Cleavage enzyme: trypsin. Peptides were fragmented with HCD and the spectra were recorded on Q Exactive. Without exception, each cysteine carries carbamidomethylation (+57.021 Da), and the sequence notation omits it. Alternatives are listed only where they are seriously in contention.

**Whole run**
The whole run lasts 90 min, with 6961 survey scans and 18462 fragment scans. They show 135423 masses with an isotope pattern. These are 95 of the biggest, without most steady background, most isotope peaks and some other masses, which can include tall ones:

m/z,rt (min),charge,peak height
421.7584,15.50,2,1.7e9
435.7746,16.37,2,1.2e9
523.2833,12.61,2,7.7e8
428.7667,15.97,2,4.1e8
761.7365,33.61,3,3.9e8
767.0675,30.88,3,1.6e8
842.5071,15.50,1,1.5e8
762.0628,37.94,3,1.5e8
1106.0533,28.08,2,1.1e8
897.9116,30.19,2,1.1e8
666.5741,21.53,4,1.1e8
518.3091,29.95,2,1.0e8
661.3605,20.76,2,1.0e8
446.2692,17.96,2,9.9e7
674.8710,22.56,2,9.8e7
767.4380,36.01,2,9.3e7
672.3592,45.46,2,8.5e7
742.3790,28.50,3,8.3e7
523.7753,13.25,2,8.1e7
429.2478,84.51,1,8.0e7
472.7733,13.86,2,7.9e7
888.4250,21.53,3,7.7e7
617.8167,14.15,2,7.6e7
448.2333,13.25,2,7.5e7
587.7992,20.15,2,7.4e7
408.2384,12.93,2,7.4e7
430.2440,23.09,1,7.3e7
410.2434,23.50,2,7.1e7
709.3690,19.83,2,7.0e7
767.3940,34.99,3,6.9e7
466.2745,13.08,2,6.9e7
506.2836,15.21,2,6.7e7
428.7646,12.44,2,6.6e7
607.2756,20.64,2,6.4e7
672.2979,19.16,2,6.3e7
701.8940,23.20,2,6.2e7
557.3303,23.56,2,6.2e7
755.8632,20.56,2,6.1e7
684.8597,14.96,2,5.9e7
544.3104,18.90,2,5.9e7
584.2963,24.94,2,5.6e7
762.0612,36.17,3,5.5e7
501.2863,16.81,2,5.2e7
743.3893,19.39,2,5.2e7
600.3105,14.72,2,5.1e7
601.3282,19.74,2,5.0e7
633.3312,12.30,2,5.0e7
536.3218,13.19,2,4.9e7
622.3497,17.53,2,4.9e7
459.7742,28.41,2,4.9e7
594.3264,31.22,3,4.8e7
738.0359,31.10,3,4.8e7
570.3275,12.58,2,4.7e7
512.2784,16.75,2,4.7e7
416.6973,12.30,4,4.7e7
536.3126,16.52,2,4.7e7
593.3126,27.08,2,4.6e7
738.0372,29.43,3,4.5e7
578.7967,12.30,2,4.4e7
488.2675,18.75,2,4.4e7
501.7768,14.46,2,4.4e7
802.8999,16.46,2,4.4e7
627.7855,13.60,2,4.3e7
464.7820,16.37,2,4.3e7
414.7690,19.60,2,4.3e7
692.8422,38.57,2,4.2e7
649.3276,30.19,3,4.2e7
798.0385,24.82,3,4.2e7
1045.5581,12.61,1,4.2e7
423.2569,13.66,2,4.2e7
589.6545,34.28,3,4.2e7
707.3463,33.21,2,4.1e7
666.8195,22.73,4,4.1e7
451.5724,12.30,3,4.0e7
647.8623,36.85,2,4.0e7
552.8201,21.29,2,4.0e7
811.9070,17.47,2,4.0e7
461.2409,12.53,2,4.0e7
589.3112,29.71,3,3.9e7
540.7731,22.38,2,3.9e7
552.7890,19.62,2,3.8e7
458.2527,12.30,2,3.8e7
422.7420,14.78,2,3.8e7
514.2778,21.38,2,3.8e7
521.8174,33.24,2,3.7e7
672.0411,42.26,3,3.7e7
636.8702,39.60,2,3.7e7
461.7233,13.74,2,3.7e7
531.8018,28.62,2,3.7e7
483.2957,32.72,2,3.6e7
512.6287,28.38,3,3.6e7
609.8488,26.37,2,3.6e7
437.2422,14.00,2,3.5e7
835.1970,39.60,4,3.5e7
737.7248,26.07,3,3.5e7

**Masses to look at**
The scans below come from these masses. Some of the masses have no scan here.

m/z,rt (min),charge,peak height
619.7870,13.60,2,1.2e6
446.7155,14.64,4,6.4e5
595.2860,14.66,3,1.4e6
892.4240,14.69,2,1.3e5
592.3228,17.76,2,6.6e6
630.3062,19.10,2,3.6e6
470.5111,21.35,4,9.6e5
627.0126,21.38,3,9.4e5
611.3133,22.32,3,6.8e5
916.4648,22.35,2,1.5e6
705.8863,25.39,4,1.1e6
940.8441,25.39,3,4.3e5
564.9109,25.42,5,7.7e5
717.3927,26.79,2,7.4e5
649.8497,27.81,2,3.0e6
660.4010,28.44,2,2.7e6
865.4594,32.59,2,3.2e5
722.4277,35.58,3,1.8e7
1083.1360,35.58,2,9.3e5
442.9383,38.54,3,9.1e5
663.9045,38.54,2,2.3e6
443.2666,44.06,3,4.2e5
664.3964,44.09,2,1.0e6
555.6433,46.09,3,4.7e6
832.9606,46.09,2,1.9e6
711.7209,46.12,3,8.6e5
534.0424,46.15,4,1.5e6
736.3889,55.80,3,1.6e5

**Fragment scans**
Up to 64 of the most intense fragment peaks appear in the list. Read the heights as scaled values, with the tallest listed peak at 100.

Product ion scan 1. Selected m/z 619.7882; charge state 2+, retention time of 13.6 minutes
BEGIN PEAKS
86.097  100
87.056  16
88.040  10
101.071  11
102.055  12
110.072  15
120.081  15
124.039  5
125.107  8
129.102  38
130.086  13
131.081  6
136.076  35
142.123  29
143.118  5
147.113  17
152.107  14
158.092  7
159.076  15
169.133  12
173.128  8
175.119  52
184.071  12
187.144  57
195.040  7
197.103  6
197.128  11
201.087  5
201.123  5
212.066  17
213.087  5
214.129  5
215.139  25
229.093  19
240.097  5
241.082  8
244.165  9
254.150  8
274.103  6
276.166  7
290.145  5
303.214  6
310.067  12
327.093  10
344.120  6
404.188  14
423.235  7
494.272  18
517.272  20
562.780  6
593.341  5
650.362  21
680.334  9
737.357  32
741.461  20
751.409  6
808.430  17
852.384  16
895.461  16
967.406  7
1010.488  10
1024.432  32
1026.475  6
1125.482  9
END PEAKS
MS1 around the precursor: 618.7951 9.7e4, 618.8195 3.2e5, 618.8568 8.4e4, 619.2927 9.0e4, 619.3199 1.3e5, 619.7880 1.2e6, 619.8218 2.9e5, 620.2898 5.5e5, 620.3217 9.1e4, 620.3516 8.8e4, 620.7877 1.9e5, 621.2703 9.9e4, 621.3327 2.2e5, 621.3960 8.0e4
Ions assigned: imm(L/I) (86.097); imm(N) (87.056); imm(D) (88.040); int TG-CO (131.081); imm(Y) (136.076); y1-NH3+ (158.092); int TG (159.076); y1+ (175.119); a2+ (187.144); b2-H2O+ (197.128); b2+ (215.139); a3+ (244.165); b3-H2O+ (254.150); int TGD (274.103); y2+ (290.145); y3+ (404.188); y4+ (517.272); y5+ (680.334); y6+ (737.357); y7+ (852.384); y8+ (967.406); y9+ (1024.432); y10+ (1125.482)
Plausible peptides:
1. LTGDDGYINDR: 99%

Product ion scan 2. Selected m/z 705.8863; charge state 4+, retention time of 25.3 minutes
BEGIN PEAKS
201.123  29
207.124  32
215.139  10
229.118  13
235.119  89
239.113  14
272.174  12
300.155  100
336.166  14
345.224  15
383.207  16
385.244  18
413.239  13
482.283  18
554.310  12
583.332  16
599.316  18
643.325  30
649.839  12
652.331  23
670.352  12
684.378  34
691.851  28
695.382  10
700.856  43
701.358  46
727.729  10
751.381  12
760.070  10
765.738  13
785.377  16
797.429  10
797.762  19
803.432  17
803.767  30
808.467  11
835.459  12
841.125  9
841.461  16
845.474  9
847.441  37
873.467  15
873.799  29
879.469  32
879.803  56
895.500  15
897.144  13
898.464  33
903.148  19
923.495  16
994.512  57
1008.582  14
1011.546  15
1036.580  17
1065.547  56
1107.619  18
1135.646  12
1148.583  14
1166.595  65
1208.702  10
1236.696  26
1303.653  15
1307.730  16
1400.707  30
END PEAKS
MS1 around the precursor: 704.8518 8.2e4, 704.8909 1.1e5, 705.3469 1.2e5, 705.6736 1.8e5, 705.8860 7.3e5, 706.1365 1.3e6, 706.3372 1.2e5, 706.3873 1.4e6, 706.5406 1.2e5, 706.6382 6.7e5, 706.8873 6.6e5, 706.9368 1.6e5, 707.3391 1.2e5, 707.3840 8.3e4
Ions assigned: int VT (201.123); int PH-CO (207.124); int DL (229.118); int PH (235.119); int HT (239.113); b3+ (300.155); int TPH (336.166); y3+ (345.224); a4+ (385.244); b4+ (413.239); y4+ (482.283); b10++ (554.310); y5+ (583.332); y11-H2O++ (643.325); y11++ (652.331); y6+ (684.378); y12-H2O++ (691.851); y12++ (700.856); y12++ isotope (701.358); y13++ (751.381); y20+++ (765.738); y21+++ (803.432); y21+++ isotope (803.767); y22+++ (841.125); y22+++ isotope (841.461); y7+ (847.441); y23+++ (879.469); y23+++ isotope (879.803); y24+++ (903.148); y8+ (994.512); y9+ (1065.547); b10+ (1107.619); y10-H2O+ (1148.583); y10+ (1166.595); y11+ (1303.653); y12+ (1400.707)
Plausible peptides:
1. LADLIDRPNVLVTPHTAFYTTHAVR: 99%

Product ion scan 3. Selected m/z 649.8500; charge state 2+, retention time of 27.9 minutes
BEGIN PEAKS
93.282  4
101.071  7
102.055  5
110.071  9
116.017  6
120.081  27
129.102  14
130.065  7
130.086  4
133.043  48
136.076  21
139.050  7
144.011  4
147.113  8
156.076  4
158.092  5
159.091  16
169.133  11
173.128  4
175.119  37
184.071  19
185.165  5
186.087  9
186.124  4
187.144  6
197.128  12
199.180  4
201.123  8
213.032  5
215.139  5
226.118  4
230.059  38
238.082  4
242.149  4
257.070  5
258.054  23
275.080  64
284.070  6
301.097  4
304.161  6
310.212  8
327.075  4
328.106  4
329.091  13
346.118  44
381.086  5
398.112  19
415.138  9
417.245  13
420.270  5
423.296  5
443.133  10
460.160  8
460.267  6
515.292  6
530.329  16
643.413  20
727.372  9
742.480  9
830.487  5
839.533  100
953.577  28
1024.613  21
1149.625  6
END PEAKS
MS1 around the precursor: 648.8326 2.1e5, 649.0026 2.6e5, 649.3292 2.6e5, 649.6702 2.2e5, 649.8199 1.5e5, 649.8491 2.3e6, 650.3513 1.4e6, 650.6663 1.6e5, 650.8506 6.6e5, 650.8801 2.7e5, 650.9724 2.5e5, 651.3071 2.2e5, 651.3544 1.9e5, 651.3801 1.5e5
Ions assigned: imm(E) (102.055); a1+ (133.043); y1-NH3+ (158.092); int PV-CO (169.133); y1+ (175.119); int NA (186.087); int PV (197.128); b2-H2O+ (257.070); b2-NH3+ (258.054); b2+ (275.080); y2+ (304.161); int PVL (310.212); b3-H2O+ (328.106); b3-NH3+ (329.091); b3+ (346.118); y3+ (417.245); y7++ (420.270); int PVLL (423.296); b4-NH3+ (443.133); b4+ (460.160); y4+ (530.329); y5+ (643.413); y6+ (742.480); y7+ (839.533); y8+ (953.577); y9+ (1024.613)
Plausible peptides:
1. CNANPVLLLER: 99%

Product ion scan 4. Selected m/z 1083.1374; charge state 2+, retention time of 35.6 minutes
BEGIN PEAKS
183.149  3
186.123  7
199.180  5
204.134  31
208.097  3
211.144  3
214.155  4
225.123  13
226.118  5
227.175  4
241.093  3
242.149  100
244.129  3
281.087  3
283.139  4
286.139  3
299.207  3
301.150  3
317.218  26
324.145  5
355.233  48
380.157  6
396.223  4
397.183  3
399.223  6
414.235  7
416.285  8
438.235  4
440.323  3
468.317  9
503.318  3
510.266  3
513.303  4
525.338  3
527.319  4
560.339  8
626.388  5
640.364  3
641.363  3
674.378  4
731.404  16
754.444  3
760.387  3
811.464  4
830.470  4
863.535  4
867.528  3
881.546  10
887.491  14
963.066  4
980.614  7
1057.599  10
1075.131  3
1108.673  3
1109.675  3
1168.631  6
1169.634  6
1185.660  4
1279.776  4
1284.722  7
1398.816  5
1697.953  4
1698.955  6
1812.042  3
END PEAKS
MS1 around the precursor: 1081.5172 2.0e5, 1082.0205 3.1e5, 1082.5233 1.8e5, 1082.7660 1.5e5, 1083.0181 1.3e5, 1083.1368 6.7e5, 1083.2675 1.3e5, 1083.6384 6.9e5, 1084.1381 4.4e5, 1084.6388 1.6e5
Ions assigned: y2-H2O+ (186.123); int II-CO (199.180); y2+ (204.134); a2+ (214.155); b2-NH3+ (225.123); int II (227.175); b2+ (242.149); int N[+0.9840]K (244.129); int IGN[+0.9840] (286.139); y3-H2O+ (299.207); int GN[+0.9840]K (301.150); y3+ (317.218); b3+ (355.233); int IIGN[+0.9840] (399.223); int IGN[+0.9840]K (414.235); y4+ (416.285); a4+ (440.323); b4+ (468.317); y5+ (503.318); b5+ (525.338); y6+ (560.339); b6+ (640.364); y7+ (674.378); y8+ (731.404); y16-H2O++ (754.444); y9+ (830.470); b8-H2O+ (863.535); b8+ (881.546); y10+ (887.491); b9+ (980.614); y12+ (1057.599); b10+ (1108.673); b10+ isotope (1109.675); y13-NH3+ (1168.631); y13-NH3+ isotope (1169.634); y13+ (1185.660); y14+ (1284.722); y18+ (1697.953); y18+ isotope (1698.955)
Plausible peptides:
1. LQIIGN[+0.9840]KLVQGLGVGNGSVIGK: 95%

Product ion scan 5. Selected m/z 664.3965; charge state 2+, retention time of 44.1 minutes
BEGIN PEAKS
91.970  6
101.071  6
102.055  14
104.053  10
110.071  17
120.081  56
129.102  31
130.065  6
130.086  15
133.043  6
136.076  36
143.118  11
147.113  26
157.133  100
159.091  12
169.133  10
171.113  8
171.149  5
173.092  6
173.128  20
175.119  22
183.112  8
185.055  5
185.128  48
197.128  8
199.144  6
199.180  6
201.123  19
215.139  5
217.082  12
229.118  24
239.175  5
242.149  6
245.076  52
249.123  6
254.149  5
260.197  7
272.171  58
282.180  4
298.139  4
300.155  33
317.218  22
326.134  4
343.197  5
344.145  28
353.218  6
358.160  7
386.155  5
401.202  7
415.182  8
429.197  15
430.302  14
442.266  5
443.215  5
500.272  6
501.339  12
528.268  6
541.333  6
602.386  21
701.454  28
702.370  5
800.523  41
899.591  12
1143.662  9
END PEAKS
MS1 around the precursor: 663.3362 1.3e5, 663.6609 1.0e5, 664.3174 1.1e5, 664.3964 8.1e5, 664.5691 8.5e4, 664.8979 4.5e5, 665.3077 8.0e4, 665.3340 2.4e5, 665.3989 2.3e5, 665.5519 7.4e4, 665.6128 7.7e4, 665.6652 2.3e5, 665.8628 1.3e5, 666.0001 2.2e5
Ions assigned: imm(E) (102.055); y1-H2O+ (129.102); y1-NH3+ (130.086); y1+ (147.113); a2+ (157.133); b2+ (185.128); int ALG (242.149); y2+ (260.197); b3+ (300.155); y3+ (317.218); int N[+0.9840]EV-H2O (326.134); int TALG (343.197); int N[+0.9840]EV (344.145); int LN[+0.9840]E (358.160); a4+ (401.202); b4+ (429.197); y4+ (430.302); int N[+0.9840]EVV (443.215); a5+ (500.272); y5+ (501.339); b5+ (528.268); y6+ (602.386); y7+ (701.454); y8+ (800.523); y9+ (899.591); y11+ (1143.662)
Plausible peptides:
1. ALN[+0.9840]EVVVTALGIK: 99%

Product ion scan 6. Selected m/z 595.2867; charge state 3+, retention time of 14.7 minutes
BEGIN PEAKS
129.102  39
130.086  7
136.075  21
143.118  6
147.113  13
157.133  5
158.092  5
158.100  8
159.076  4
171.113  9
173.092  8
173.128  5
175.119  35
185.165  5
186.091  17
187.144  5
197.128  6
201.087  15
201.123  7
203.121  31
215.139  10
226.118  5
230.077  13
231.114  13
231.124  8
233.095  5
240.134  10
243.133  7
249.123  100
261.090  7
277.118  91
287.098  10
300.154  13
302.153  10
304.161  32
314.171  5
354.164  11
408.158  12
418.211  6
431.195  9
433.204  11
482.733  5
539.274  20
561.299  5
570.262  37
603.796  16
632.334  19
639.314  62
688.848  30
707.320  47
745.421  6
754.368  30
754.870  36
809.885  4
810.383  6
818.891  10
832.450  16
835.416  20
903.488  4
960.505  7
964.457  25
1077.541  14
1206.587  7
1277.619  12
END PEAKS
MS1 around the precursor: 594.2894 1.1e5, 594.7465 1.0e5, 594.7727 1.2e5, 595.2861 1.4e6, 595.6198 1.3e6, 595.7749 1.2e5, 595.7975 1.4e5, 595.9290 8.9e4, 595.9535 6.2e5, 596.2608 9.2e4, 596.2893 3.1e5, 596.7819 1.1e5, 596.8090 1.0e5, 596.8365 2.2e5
Ions assigned: int VA-CO (143.118); y1-NH3+ (158.092); int VA (171.113); int AE-CO (173.092); y1+ (175.119); int AE (201.087); int MV-CO (203.121); int EI-CO (215.139); int MV (231.114); int EM-CO (233.095); int EI (243.133); a2+ (249.123); int EM (261.090); b2+ (277.118); int VAE (300.154); int MVA (302.153); y2+ (304.161); int AEI (314.171); y5++ (354.164); b3+ (408.158); y6++ (418.211); int EMVA (431.195); y3+ (433.204); y7++ (482.733); y4+ (570.262); y9++ (603.796); y10++ (639.314); y11++ (688.848); y12++ (754.368); y12++ isotope (754.870); y13-H2O++ (809.885); y13-NH3++ (810.383); y13++ (818.891); y6+ (835.416); y7+ (964.457); y9+ (1206.587); y10+ (1277.619)
Plausible peptides:
1. FEMVAEIEKHHEER: 99%

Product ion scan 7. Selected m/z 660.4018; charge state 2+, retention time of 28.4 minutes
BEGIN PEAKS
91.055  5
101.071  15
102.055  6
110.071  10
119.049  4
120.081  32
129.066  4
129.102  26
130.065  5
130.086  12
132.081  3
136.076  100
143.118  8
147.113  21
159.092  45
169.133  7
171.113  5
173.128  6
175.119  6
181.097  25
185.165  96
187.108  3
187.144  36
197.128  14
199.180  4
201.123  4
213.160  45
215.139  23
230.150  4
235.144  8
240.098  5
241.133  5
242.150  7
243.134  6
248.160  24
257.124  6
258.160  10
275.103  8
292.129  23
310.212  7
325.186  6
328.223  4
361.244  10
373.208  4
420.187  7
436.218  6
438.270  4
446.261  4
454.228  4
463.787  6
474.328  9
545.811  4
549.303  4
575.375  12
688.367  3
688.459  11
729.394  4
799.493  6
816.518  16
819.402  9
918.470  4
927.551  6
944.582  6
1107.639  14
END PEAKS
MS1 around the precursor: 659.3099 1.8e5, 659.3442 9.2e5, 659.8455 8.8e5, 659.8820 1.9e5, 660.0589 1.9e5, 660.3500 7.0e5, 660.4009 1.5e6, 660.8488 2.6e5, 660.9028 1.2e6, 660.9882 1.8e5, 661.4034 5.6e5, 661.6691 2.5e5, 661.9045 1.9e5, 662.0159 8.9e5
Ions assigned: imm(Q) (101.071); y1-H2O+ (129.102); y1-NH3+ (130.086); imm(Y) (136.076); y1+ (147.113); a2+ (185.165); b2+ (213.160); y2-H2O+ (230.150); int QL (242.150); y2+ (248.160); int QQ (257.124); int YQ (292.129); int LTL-H2O (310.212); int LTL (328.223); y3+ (361.244); int YQQ (420.187); y8-H2O++ (463.787); y4+ (474.328); y9-NH3++ (545.811); y5+ (575.375); y6+ (688.459); y7-NH3+ (799.493); y7+ (816.518); y8-NH3+ (927.551); y8+ (944.582); y9+ (1107.639)
Plausible peptides:
1. IVYQQLTLITK: 99%
Another precursor seems to contribute: TLWVMNQGLEK (2+, m/z 659.85): b2+ (215.139); y4+ (446.261); y6+ (688.367); y7+ (819.402); y8+ (918.470)

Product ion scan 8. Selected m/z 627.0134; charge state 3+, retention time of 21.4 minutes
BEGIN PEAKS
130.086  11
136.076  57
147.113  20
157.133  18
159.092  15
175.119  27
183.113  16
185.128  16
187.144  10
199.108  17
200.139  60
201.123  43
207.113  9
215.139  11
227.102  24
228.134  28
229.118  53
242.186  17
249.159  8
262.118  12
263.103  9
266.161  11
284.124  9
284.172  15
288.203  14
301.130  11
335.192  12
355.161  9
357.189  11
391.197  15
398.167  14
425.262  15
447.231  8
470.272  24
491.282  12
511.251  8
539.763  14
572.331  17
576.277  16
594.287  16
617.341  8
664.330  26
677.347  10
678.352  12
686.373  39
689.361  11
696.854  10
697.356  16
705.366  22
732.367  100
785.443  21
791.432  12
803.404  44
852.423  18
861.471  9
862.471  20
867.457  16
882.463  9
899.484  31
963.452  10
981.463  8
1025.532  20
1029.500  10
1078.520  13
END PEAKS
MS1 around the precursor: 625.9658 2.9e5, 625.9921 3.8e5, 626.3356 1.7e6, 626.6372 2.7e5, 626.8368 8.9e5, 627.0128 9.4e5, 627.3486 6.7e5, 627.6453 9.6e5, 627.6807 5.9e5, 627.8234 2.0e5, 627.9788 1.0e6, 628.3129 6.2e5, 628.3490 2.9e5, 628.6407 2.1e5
Ions assigned: y1+ (175.119); a2+ (201.123); b2+ (229.118); int PGE (284.124); y2+ (288.203); int PGEN (398.167); y3+ (425.262); int PGENL (511.251); y4+ (572.331); y5+ (686.373); y12-NH3++ (696.854); y12-NH3++ isotope (697.356); y12++ (705.366); y6+ (785.443); b8+ (867.457); y7-NH3+ (882.463); y7+ (899.484)
Plausible peptides:
1. VELKPGENLNVNFHLR: 99%

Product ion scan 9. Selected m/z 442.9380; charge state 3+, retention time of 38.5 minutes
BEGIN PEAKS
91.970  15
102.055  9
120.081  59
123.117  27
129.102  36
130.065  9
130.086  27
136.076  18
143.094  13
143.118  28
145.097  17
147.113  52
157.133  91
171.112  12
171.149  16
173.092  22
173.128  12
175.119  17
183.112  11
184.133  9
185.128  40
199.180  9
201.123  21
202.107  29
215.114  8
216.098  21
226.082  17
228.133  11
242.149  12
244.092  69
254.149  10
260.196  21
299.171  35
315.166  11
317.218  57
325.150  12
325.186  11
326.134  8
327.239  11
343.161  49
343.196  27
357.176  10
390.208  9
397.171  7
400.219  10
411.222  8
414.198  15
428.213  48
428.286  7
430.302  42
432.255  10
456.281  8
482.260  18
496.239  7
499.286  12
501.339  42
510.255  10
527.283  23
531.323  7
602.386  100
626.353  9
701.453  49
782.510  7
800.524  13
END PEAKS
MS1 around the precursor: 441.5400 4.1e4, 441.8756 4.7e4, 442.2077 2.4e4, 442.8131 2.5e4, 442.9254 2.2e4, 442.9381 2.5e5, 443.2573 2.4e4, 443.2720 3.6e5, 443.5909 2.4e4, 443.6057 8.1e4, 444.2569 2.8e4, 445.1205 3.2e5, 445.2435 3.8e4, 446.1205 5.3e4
Compared with scan 5, this peptide measures about 0.99 Da lighter. Recurring here: scan 5's y1+, y2+, y3+, y4+, y5+, y6+, y7+ and y8+. Shifted by that mass: scan 5's b3+ to 299.171, b4+ to 428.213, b5+ to 527.283.
Ions assigned: imm(E) (102.055); y1-H2O+ (129.102); y1-NH3+ (130.086); int LG-CO (143.118); int TA-CO (145.097); y1+ (147.113); a2+ (157.133); int LG (171.112); int TA (173.092); int VT-CO (173.128); int VT-H2O (183.112); b2+ (185.128); int VT (201.123); int NE-CO (216.098); int NE-H2O (226.082); int LN (228.133); int ALG (242.149); int NE (244.092); y2+ (260.196); b3+ (299.171); y3+ (317.218); int NEV-H2O (325.150); int NEV (343.161); int TALG (343.196); int LNE (357.176); a4+ (400.219); b4+ (428.213); y4+ (430.302); a5+ (499.286); y5+ (501.339); b5-NH3+ (510.255); b5+ (527.283); y6+ (602.386); b6+ (626.353); y7+ (701.453); y8-H2O+ (782.510); y8+ (800.524)
Plausible peptides:
1. ALNEVVVTALGIK: 99%

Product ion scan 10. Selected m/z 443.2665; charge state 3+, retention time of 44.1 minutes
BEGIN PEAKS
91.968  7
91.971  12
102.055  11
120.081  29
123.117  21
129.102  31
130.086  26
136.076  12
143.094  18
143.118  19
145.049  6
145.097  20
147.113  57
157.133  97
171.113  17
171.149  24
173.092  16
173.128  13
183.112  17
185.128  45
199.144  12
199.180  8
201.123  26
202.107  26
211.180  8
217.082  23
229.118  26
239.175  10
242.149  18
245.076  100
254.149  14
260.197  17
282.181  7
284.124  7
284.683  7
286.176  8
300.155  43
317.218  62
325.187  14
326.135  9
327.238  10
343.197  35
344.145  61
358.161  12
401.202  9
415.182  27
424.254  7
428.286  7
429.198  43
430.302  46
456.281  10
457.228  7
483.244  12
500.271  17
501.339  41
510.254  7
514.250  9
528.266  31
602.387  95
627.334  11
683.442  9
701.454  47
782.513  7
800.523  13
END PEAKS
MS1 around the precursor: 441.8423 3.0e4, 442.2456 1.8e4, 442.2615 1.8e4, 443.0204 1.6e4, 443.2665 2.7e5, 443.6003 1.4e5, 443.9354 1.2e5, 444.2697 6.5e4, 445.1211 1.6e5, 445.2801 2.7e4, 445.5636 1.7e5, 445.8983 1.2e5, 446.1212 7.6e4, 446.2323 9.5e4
Same neutral mass as scan 5, at another charge and at about the same time. Recurring here: scan 5's y1+, y2+, y3+, y4+, y5+, y6+, y7+ and y8+.
Ions assigned: imm(E) (102.055); y1-H2O+ (129.102); y1-NH3+ (130.086); int LG-CO (143.118); int TA-CO (145.097); y1+ (147.113); a2+ (157.133); int LG (171.113); int VV-CO (171.149); int TA (173.092); int VT-CO (173.128); int VT-H2O (183.112); b2+ (185.128); int VV (199.144); int VT (201.123); int N[+0.9840]E-CO (217.082); int LN[+0.9840] (229.118); int ALG (242.149); int N[+0.9840]E (245.076); y2+ (260.197); int TAL (286.176); b3+ (300.155); y3+ (317.218); int N[+0.9840]EV-H2O (326.135); int TALG (343.197); int N[+0.9840]EV (344.145); int LN[+0.9840]E (358.161); a4+ (401.202); b4+ (429.198); y4+ (430.302); int LN[+0.9840]EV (457.228); a5+ (500.271); y5+ (501.339); b5-H2O+ (510.254); b5+ (528.266); y6+ (602.387); b6+ (627.334); y7-H2O+ (683.442); y7+ (701.454); y8-H2O+ (782.513); y8+ (800.523)
Plausible peptides:
1. ALN[+0.9840]EVVVTALGIK: 99%

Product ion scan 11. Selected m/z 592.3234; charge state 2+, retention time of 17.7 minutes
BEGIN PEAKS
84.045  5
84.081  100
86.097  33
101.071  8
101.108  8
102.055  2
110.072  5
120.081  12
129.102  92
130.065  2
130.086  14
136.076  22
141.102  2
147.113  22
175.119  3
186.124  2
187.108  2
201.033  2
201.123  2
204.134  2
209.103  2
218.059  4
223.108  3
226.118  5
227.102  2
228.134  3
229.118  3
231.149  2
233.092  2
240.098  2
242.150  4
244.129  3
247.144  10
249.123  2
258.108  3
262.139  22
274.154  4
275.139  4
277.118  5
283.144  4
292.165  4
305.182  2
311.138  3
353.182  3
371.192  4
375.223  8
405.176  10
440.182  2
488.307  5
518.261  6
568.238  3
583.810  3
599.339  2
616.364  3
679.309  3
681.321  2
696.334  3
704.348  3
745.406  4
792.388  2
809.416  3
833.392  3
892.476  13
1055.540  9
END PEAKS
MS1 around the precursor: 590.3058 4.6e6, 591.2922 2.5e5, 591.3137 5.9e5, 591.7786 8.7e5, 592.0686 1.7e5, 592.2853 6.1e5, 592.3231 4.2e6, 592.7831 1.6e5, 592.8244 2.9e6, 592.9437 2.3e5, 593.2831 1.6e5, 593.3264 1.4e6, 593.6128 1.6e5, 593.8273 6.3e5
Ions assigned: imm(E-H2O) (84.045); imm(K-NH3) (84.081); imm(L/I) (86.097); imm(Q) (101.071); a1+ (101.108); imm(E) (102.055); imm(F) (120.081); y1-H2O+ (129.102); y1-NH3+ (130.086); imm(Y) (136.076); y1+ (147.113); y2-H2O+ (244.129); y2+ (262.139); b2-H2O+ (274.154); b2-NH3+ (275.139); b2+ (292.165); int EQL-H2O (353.182); int EQL (371.192); y3+ (375.223); int FEQ (405.176); int YFE (440.182); y4+ (488.307); int FEQL (518.261); int YFEQ (568.238); prec-NH3++ (583.810); y5-NH3+ (599.339); y5+ (616.364); b5-NH3+ (679.309); b5+ (696.334); y6+ (745.406); b6-NH3+ (792.388); b6+ (809.416); y7+ (892.476); y8+ (1055.540)
Plausible peptides:
1. KYFEQLIDK: 99%

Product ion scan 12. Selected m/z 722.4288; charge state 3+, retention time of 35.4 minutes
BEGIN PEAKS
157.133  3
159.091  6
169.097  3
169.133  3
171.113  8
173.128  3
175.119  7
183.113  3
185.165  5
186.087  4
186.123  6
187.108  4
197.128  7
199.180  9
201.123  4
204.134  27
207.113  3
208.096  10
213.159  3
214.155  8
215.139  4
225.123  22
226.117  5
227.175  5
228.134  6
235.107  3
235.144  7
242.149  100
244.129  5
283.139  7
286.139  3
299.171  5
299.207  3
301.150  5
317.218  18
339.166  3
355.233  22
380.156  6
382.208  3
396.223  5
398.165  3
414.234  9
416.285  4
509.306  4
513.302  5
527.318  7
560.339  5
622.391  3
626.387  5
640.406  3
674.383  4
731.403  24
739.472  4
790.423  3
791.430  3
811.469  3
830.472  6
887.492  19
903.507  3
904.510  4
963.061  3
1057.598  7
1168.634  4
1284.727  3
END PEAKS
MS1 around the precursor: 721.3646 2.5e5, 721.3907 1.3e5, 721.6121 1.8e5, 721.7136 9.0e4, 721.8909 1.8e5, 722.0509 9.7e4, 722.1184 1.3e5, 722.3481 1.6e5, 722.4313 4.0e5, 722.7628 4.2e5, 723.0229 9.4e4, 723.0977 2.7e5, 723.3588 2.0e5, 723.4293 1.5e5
Same neutral mass as scan 4, in a different charge state and at about the same time. Recurring here: that scan's y4+, y6+, y7+, y8+, y9+, y10+, y12+ and y14+.
Ions assigned: int IG (171.113); int LV-CO (185.165); int QG (186.087); y2-H2O+ (186.123); y2-NH3+ (187.108); int II-CO (199.180); y2+ (204.134); int LV (213.159); a2+ (214.155); b2-NH3+ (225.123); int II (227.175); int VQ (228.134); b2+ (242.149); int N[+0.9840]K (244.129); int IGN[+0.9840] (286.139); int QGL (299.171); y3-H2O+ (299.207); int GN[+0.9840]K (301.150); y3+ (317.218); b3+ (355.233); int IGN[+0.9840]K (414.234); y4+ (416.285); y6+ (560.339); y7+ (674.383); y8+ (731.403); y9+ (830.472); y10+ (887.492); y12+ (1057.598); y13-NH3+ (1168.634); y14+ (1284.727)
Plausible peptides:
1. LQIIGN[+0.9840]KLVQGLGVGNGSVIGK: 60%
2. LQIIGNKLVQGLGVGNGSVIGK at M+1: 10%
The 1 Da shift has two readings: isotope or deamidation.

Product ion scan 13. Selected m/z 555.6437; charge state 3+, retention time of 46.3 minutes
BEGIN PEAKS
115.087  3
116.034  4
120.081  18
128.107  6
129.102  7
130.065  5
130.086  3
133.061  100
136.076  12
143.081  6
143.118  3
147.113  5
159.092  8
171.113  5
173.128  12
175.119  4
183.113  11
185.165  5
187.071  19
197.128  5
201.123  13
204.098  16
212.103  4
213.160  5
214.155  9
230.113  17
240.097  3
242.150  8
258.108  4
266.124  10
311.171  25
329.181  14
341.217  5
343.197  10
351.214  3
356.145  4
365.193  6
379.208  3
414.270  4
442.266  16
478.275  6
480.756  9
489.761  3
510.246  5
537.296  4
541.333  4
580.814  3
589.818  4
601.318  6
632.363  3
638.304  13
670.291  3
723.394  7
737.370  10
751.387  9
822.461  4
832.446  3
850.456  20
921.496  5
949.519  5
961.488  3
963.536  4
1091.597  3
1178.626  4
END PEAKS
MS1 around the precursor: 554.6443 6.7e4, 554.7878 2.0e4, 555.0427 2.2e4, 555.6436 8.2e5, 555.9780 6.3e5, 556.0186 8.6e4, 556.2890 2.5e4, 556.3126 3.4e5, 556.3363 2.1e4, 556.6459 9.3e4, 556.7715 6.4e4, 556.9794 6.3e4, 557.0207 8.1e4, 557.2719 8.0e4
Ions assigned: int AA-CO (115.087); y1-NH3+ (116.034); y1+ (133.061); int AA (143.081); int VA-CO (143.118); imm(W) (159.092); int VA (171.113); a2+ (173.128); b2-H2O+ (183.113); int LV-CO (185.165); y2-NH3+ (187.071); b2+ (201.123); y2+ (204.098); int TQ-H2O (212.103); int LV (213.160); int QL-CO (214.155); int TQ (230.113); int QL (242.150); y3-NH3+ (258.108); int HQ (266.124); b3-H2O+ (311.171); b3+ (329.181); int QLV (341.217); int TQL (343.197); int VHQ (365.193); int HQI (379.208); a4+ (414.270); b4+ (442.266); int VHQI (478.275); int SWVH (510.246); b5+ (541.333); b10-H2O++ (580.814); b10++ (589.818); b10+ (1178.626)
Plausible peptides:
1. VTQLVSWVHQIVAAN: 99%

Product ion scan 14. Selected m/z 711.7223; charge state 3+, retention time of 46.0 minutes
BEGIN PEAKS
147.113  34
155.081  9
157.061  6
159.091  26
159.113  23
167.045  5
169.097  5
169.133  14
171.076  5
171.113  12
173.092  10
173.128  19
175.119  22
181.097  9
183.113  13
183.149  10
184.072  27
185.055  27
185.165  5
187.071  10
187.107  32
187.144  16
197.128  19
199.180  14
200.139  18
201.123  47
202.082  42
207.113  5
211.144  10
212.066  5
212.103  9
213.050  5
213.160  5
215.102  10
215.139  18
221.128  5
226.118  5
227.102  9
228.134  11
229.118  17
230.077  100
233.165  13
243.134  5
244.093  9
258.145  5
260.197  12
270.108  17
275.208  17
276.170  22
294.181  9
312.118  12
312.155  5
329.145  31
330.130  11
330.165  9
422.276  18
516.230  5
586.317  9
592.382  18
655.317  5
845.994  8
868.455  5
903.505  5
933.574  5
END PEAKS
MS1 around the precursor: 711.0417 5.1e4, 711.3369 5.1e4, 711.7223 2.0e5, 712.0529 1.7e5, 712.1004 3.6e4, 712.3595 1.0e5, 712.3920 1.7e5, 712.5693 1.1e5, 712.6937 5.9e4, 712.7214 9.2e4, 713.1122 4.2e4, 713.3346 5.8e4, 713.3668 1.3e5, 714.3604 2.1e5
Ions assigned: y1+ (147.113); a2+ (202.082); b2-H2O+ (212.066); b2-NH3+ (213.050); b2+ (230.077); y2+ (275.208); b3-NH3+ (312.118); int DLT-H2O (312.155); b3+ (329.145); int DVD (330.130); int DLT (330.165); y3+ (422.276); y5+ (592.382); y8+ (933.574)
Plausible peptides:
1. NDVDLTADDLKELVGIFKK: 90%

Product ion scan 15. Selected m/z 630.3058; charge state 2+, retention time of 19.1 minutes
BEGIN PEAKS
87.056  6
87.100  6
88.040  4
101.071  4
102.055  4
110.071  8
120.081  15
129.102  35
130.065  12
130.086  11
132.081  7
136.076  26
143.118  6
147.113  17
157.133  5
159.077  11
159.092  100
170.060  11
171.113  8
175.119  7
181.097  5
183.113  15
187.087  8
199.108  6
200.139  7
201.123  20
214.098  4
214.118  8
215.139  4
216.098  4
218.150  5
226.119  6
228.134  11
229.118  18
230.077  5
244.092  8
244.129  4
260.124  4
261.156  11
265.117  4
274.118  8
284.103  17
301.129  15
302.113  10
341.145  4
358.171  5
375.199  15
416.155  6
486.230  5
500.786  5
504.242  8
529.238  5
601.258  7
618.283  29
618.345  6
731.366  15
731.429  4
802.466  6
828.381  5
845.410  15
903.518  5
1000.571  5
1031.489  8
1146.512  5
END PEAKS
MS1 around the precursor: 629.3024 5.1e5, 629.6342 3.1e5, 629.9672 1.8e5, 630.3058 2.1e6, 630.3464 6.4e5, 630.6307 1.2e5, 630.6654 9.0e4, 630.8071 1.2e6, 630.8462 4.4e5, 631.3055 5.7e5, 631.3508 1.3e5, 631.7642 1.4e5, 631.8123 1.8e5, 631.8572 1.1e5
Ions assigned: imm(N) (87.056); imm(D) (88.040); imm(E) (102.055); y1-H2O+ (129.102); y1-NH3+ (130.086); y1+ (147.113); imm(W) (159.092); int NI-CO (200.139); a2+ (201.123); int NE-CO (216.098); int NI (228.134); b2+ (229.118); int NE (244.092); y2-NH3+ (244.129); y2+ (261.156); int DW-CO (274.118); y5-NH3++ (301.129); int DW (302.113); y3-NH3+ (358.171); y3+ (375.199); int DWN (416.155); y4-H2O+ (486.230); y4+ (504.242); b4+ (529.238); y5-NH3+ (601.258); y5+ (618.283); y6+ (731.366); y7-NH3+ (828.381); y7+ (845.410); y8+ (1031.489); y9+ (1146.512)
Plausible peptides:
1. IDWNINENNK: 99%

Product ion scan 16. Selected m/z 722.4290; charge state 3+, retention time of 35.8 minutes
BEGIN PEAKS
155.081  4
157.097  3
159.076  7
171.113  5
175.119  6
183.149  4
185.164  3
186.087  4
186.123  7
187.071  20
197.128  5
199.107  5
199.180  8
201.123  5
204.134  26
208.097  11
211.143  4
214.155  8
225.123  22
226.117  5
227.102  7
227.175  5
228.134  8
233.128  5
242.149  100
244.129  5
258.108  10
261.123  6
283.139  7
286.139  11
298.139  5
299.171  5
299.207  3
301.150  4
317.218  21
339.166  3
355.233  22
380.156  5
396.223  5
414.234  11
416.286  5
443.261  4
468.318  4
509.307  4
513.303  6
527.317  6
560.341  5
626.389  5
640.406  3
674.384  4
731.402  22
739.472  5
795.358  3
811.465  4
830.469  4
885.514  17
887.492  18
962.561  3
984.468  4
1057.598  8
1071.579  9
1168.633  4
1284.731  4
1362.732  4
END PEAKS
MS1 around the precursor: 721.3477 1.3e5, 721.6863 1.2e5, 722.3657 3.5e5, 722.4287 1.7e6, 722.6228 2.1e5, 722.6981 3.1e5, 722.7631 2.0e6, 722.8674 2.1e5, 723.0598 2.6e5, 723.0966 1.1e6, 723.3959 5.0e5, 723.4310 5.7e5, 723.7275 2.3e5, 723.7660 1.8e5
Same neutral mass as scan 4, at another charge and at about the same time. The peaks in common include scan 4's y4+, y6+, y7+, y8+, y9+, y10+, y12+ and y14+.
Ions assigned: int GV (157.097); int IG (171.113); int QG (186.087); y2-H2O+ (186.123); int II-CO (199.180); y2+ (204.134); a2+ (214.155); b2-NH3+ (225.123); int II (227.175); int VQ (228.134); b2+ (242.149); int N[+0.9840]K (244.129); int IGN[+0.9840] (286.139); int QGL (299.171); y3-H2O+ (299.207); int GN[+0.9840]K (301.150); y3+ (317.218); b3+ (355.233); int IGN[+0.9840]K (414.234); y4+ (416.286); b4+ (468.318); y6+ (560.341); y7+ (674.384); y8+ (731.402); y9+ (830.469); y10+ (887.492); y20++ (962.561); y12+ (1057.598); y13-NH3+ (1168.633); y14+ (1284.731)
Plausible peptides:
1. LQIIGN[+0.9840]KLVQGLGVGNGSVIGK: 80%
2. LQIIGNKLVQ[+0.9840]GLGVGNGSVIGK: 5%

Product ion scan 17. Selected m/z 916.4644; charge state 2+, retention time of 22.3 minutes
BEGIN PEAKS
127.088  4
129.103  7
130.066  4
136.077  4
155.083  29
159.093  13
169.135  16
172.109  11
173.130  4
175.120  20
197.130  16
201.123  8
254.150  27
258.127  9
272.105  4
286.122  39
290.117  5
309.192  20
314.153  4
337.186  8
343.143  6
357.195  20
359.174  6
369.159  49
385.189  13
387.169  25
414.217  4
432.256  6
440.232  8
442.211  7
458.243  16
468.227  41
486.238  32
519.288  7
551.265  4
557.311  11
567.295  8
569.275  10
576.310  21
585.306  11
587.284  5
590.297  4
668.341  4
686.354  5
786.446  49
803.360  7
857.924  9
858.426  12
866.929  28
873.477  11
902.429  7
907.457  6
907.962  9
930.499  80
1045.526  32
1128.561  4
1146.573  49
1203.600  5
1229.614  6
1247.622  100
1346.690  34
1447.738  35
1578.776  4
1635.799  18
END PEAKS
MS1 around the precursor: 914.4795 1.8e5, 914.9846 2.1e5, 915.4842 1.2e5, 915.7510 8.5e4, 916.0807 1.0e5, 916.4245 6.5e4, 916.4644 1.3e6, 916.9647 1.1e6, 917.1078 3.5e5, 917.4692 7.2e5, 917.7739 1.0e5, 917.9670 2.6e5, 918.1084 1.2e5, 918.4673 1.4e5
Ions assigned: int PG-CO (127.088); int PG (155.083); a2+ (169.135); int TV-CO (173.130); y1+ (175.120); b2+ (197.130); int TV (201.123); b3+ (254.150); int GMT-H2O (272.105); int PGM (286.122); int GMT (290.117); a4+ (357.195); b4+ (385.189); int PGMT (387.169); y4+ (432.256); a5+ (458.243); b5-H2O+ (468.227); b5+ (486.238); y5+ (519.288); a6+ (557.311); b6-H2O+ (567.295); y6+ (576.310); b6+ (585.306); int PGMTVT (587.284); b7-H2O+ (668.341); b7+ (686.354); y8+ (786.446); y18-H2O++ (857.924); y18-H2O++ isotope (858.426); y18++ (866.929); y9+ (873.477); b9+ (902.429); prec-H2O++ (907.457); prec-H2O++ isotope (907.962); y10+ (930.499); y11+ (1045.526); y12-H2O+ (1128.561); y12+ (1146.573); y13-H2O+ (1229.614); y13+ (1247.622); y14+ (1346.690); y15+ (1447.738); y16+ (1578.776); y17+ (1635.799)
Plausible peptides:
1. VPGMTVTTDGSPIGSGTVR: 99%

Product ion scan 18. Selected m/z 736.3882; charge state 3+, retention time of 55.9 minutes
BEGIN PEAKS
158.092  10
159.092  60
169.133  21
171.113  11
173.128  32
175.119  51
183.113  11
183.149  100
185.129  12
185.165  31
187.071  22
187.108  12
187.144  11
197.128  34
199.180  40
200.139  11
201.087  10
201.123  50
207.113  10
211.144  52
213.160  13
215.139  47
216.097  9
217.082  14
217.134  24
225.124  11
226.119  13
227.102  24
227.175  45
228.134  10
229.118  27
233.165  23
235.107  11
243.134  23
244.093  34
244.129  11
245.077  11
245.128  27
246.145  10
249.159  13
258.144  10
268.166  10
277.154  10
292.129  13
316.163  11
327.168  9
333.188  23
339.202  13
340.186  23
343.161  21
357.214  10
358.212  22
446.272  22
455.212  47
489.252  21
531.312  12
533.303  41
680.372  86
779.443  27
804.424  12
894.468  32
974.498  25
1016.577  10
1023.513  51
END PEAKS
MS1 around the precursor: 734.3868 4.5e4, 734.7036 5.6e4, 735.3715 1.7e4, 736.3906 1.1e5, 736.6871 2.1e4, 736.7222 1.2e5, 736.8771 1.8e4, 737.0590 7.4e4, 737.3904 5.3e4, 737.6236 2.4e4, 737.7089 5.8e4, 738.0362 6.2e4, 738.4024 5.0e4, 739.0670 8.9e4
Ions assigned: y1-NH3+ (158.092); y1+ (175.119); a2+ (215.139); b2-H2O+ (225.124); b2+ (243.134); y3-NH3+ (316.163); y3+ (333.188); int PIE (340.186); int IDK (357.214); int PFL (358.212); y4+ (446.272); int PIED (455.212); int PFLM (489.252); y5+ (533.303); y6+ (680.372); y7+ (779.443); y8+ (894.468); b8+ (974.498); y9+ (1023.513)
Plausible peptides:
1. EIDKPFLMPIEDVFSITGR: 99%

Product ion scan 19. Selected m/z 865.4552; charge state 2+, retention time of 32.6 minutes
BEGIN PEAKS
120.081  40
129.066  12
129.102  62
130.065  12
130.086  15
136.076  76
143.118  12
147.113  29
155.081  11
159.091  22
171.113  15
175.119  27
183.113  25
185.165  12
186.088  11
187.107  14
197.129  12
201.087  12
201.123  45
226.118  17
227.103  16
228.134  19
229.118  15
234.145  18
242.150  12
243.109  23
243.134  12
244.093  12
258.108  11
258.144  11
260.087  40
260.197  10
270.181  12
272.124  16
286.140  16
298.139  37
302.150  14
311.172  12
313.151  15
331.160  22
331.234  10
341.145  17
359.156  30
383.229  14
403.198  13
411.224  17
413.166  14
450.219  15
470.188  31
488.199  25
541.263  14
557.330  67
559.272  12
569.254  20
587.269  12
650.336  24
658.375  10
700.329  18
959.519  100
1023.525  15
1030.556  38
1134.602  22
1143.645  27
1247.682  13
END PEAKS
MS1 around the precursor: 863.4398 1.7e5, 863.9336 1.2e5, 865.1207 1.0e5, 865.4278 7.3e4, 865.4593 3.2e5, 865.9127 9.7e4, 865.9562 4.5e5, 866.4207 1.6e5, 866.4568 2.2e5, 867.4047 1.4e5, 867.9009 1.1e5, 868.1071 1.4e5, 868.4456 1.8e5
Ions assigned: imm(F) (120.081); y1-H2O+ (129.102); y1-NH3+ (130.086); y1+ (147.113); a2+ (201.123); int APG (226.118); b2+ (229.118); int SDG (260.087); y2+ (260.197); int GVI (270.181); int DGV (272.124); b3-H2O+ (298.139); int PGF (302.150); y3+ (331.234); int VSDG (359.156); int PGFT (403.198); int PEAI (411.224); b4-H2O+ (413.166); b5-H2O+ (470.188); b5+ (488.199); y5+ (557.330); a6+ (559.272); b6-H2O+ (569.254); b6+ (587.269); y6+ (658.375); y9+ (959.519); y10+ (1030.556); y11+ (1143.645)
Plausible peptides:
1. EVSDGVIAPGFTPEAIK: 99%

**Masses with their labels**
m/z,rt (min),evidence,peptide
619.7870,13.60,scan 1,LTGDDGYINDR
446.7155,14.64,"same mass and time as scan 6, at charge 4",FEMVAEIEKHHEER
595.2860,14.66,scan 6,FEMVAEIEKHHEER
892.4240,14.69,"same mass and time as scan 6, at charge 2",FEMVAEIEKHHEER
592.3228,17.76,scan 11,KYFEQLIDK
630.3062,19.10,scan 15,IDWNINENNK
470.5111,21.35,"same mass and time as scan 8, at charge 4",VELKPGENLNVNFHLR
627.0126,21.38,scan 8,VELKPGENLNVNFHLR
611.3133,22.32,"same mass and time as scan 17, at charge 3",VPGMTVTTDGSPIGSGTVR
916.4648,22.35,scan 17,VPGMTVTTDGSPIGSGTVR
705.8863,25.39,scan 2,LADLIDRPNVLVTPHTAFYTTHAVR
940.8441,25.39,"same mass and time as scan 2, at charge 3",LADLIDRPNVLVTPHTAFYTTHAVR
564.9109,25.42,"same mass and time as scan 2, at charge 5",LADLIDRPNVLVTPHTAFYTTHAVR
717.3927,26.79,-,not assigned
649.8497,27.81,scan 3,CNANPVLLLER
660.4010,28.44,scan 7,IVYQQLTLITK
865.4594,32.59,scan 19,EVSDGVIAPGFTPEAIK
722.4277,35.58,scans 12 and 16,LQIIGN[+0.9840]KLVQGLGVGNGSVIGK (uncertain)
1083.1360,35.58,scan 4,LQIIGN[+0.9840]KLVQGLGVGNGSVIGK
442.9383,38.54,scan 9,ALNEVVVTALGIK
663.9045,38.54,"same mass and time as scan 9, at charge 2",ALNEVVVTALGIK
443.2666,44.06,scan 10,ALN[+0.9840]EVVVTALGIK
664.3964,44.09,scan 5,ALN[+0.9840]EVVVTALGIK
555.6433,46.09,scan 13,VTQLVSWVHQIVAAN
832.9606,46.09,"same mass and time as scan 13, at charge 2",VTQLVSWVHQIVAAN
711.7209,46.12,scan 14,NDVDLTADDLKELVGIFKK
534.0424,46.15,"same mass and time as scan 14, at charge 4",NDVDLTADDLKELVGIFKK
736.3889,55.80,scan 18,EIDKPFLMPIEDVFSITGR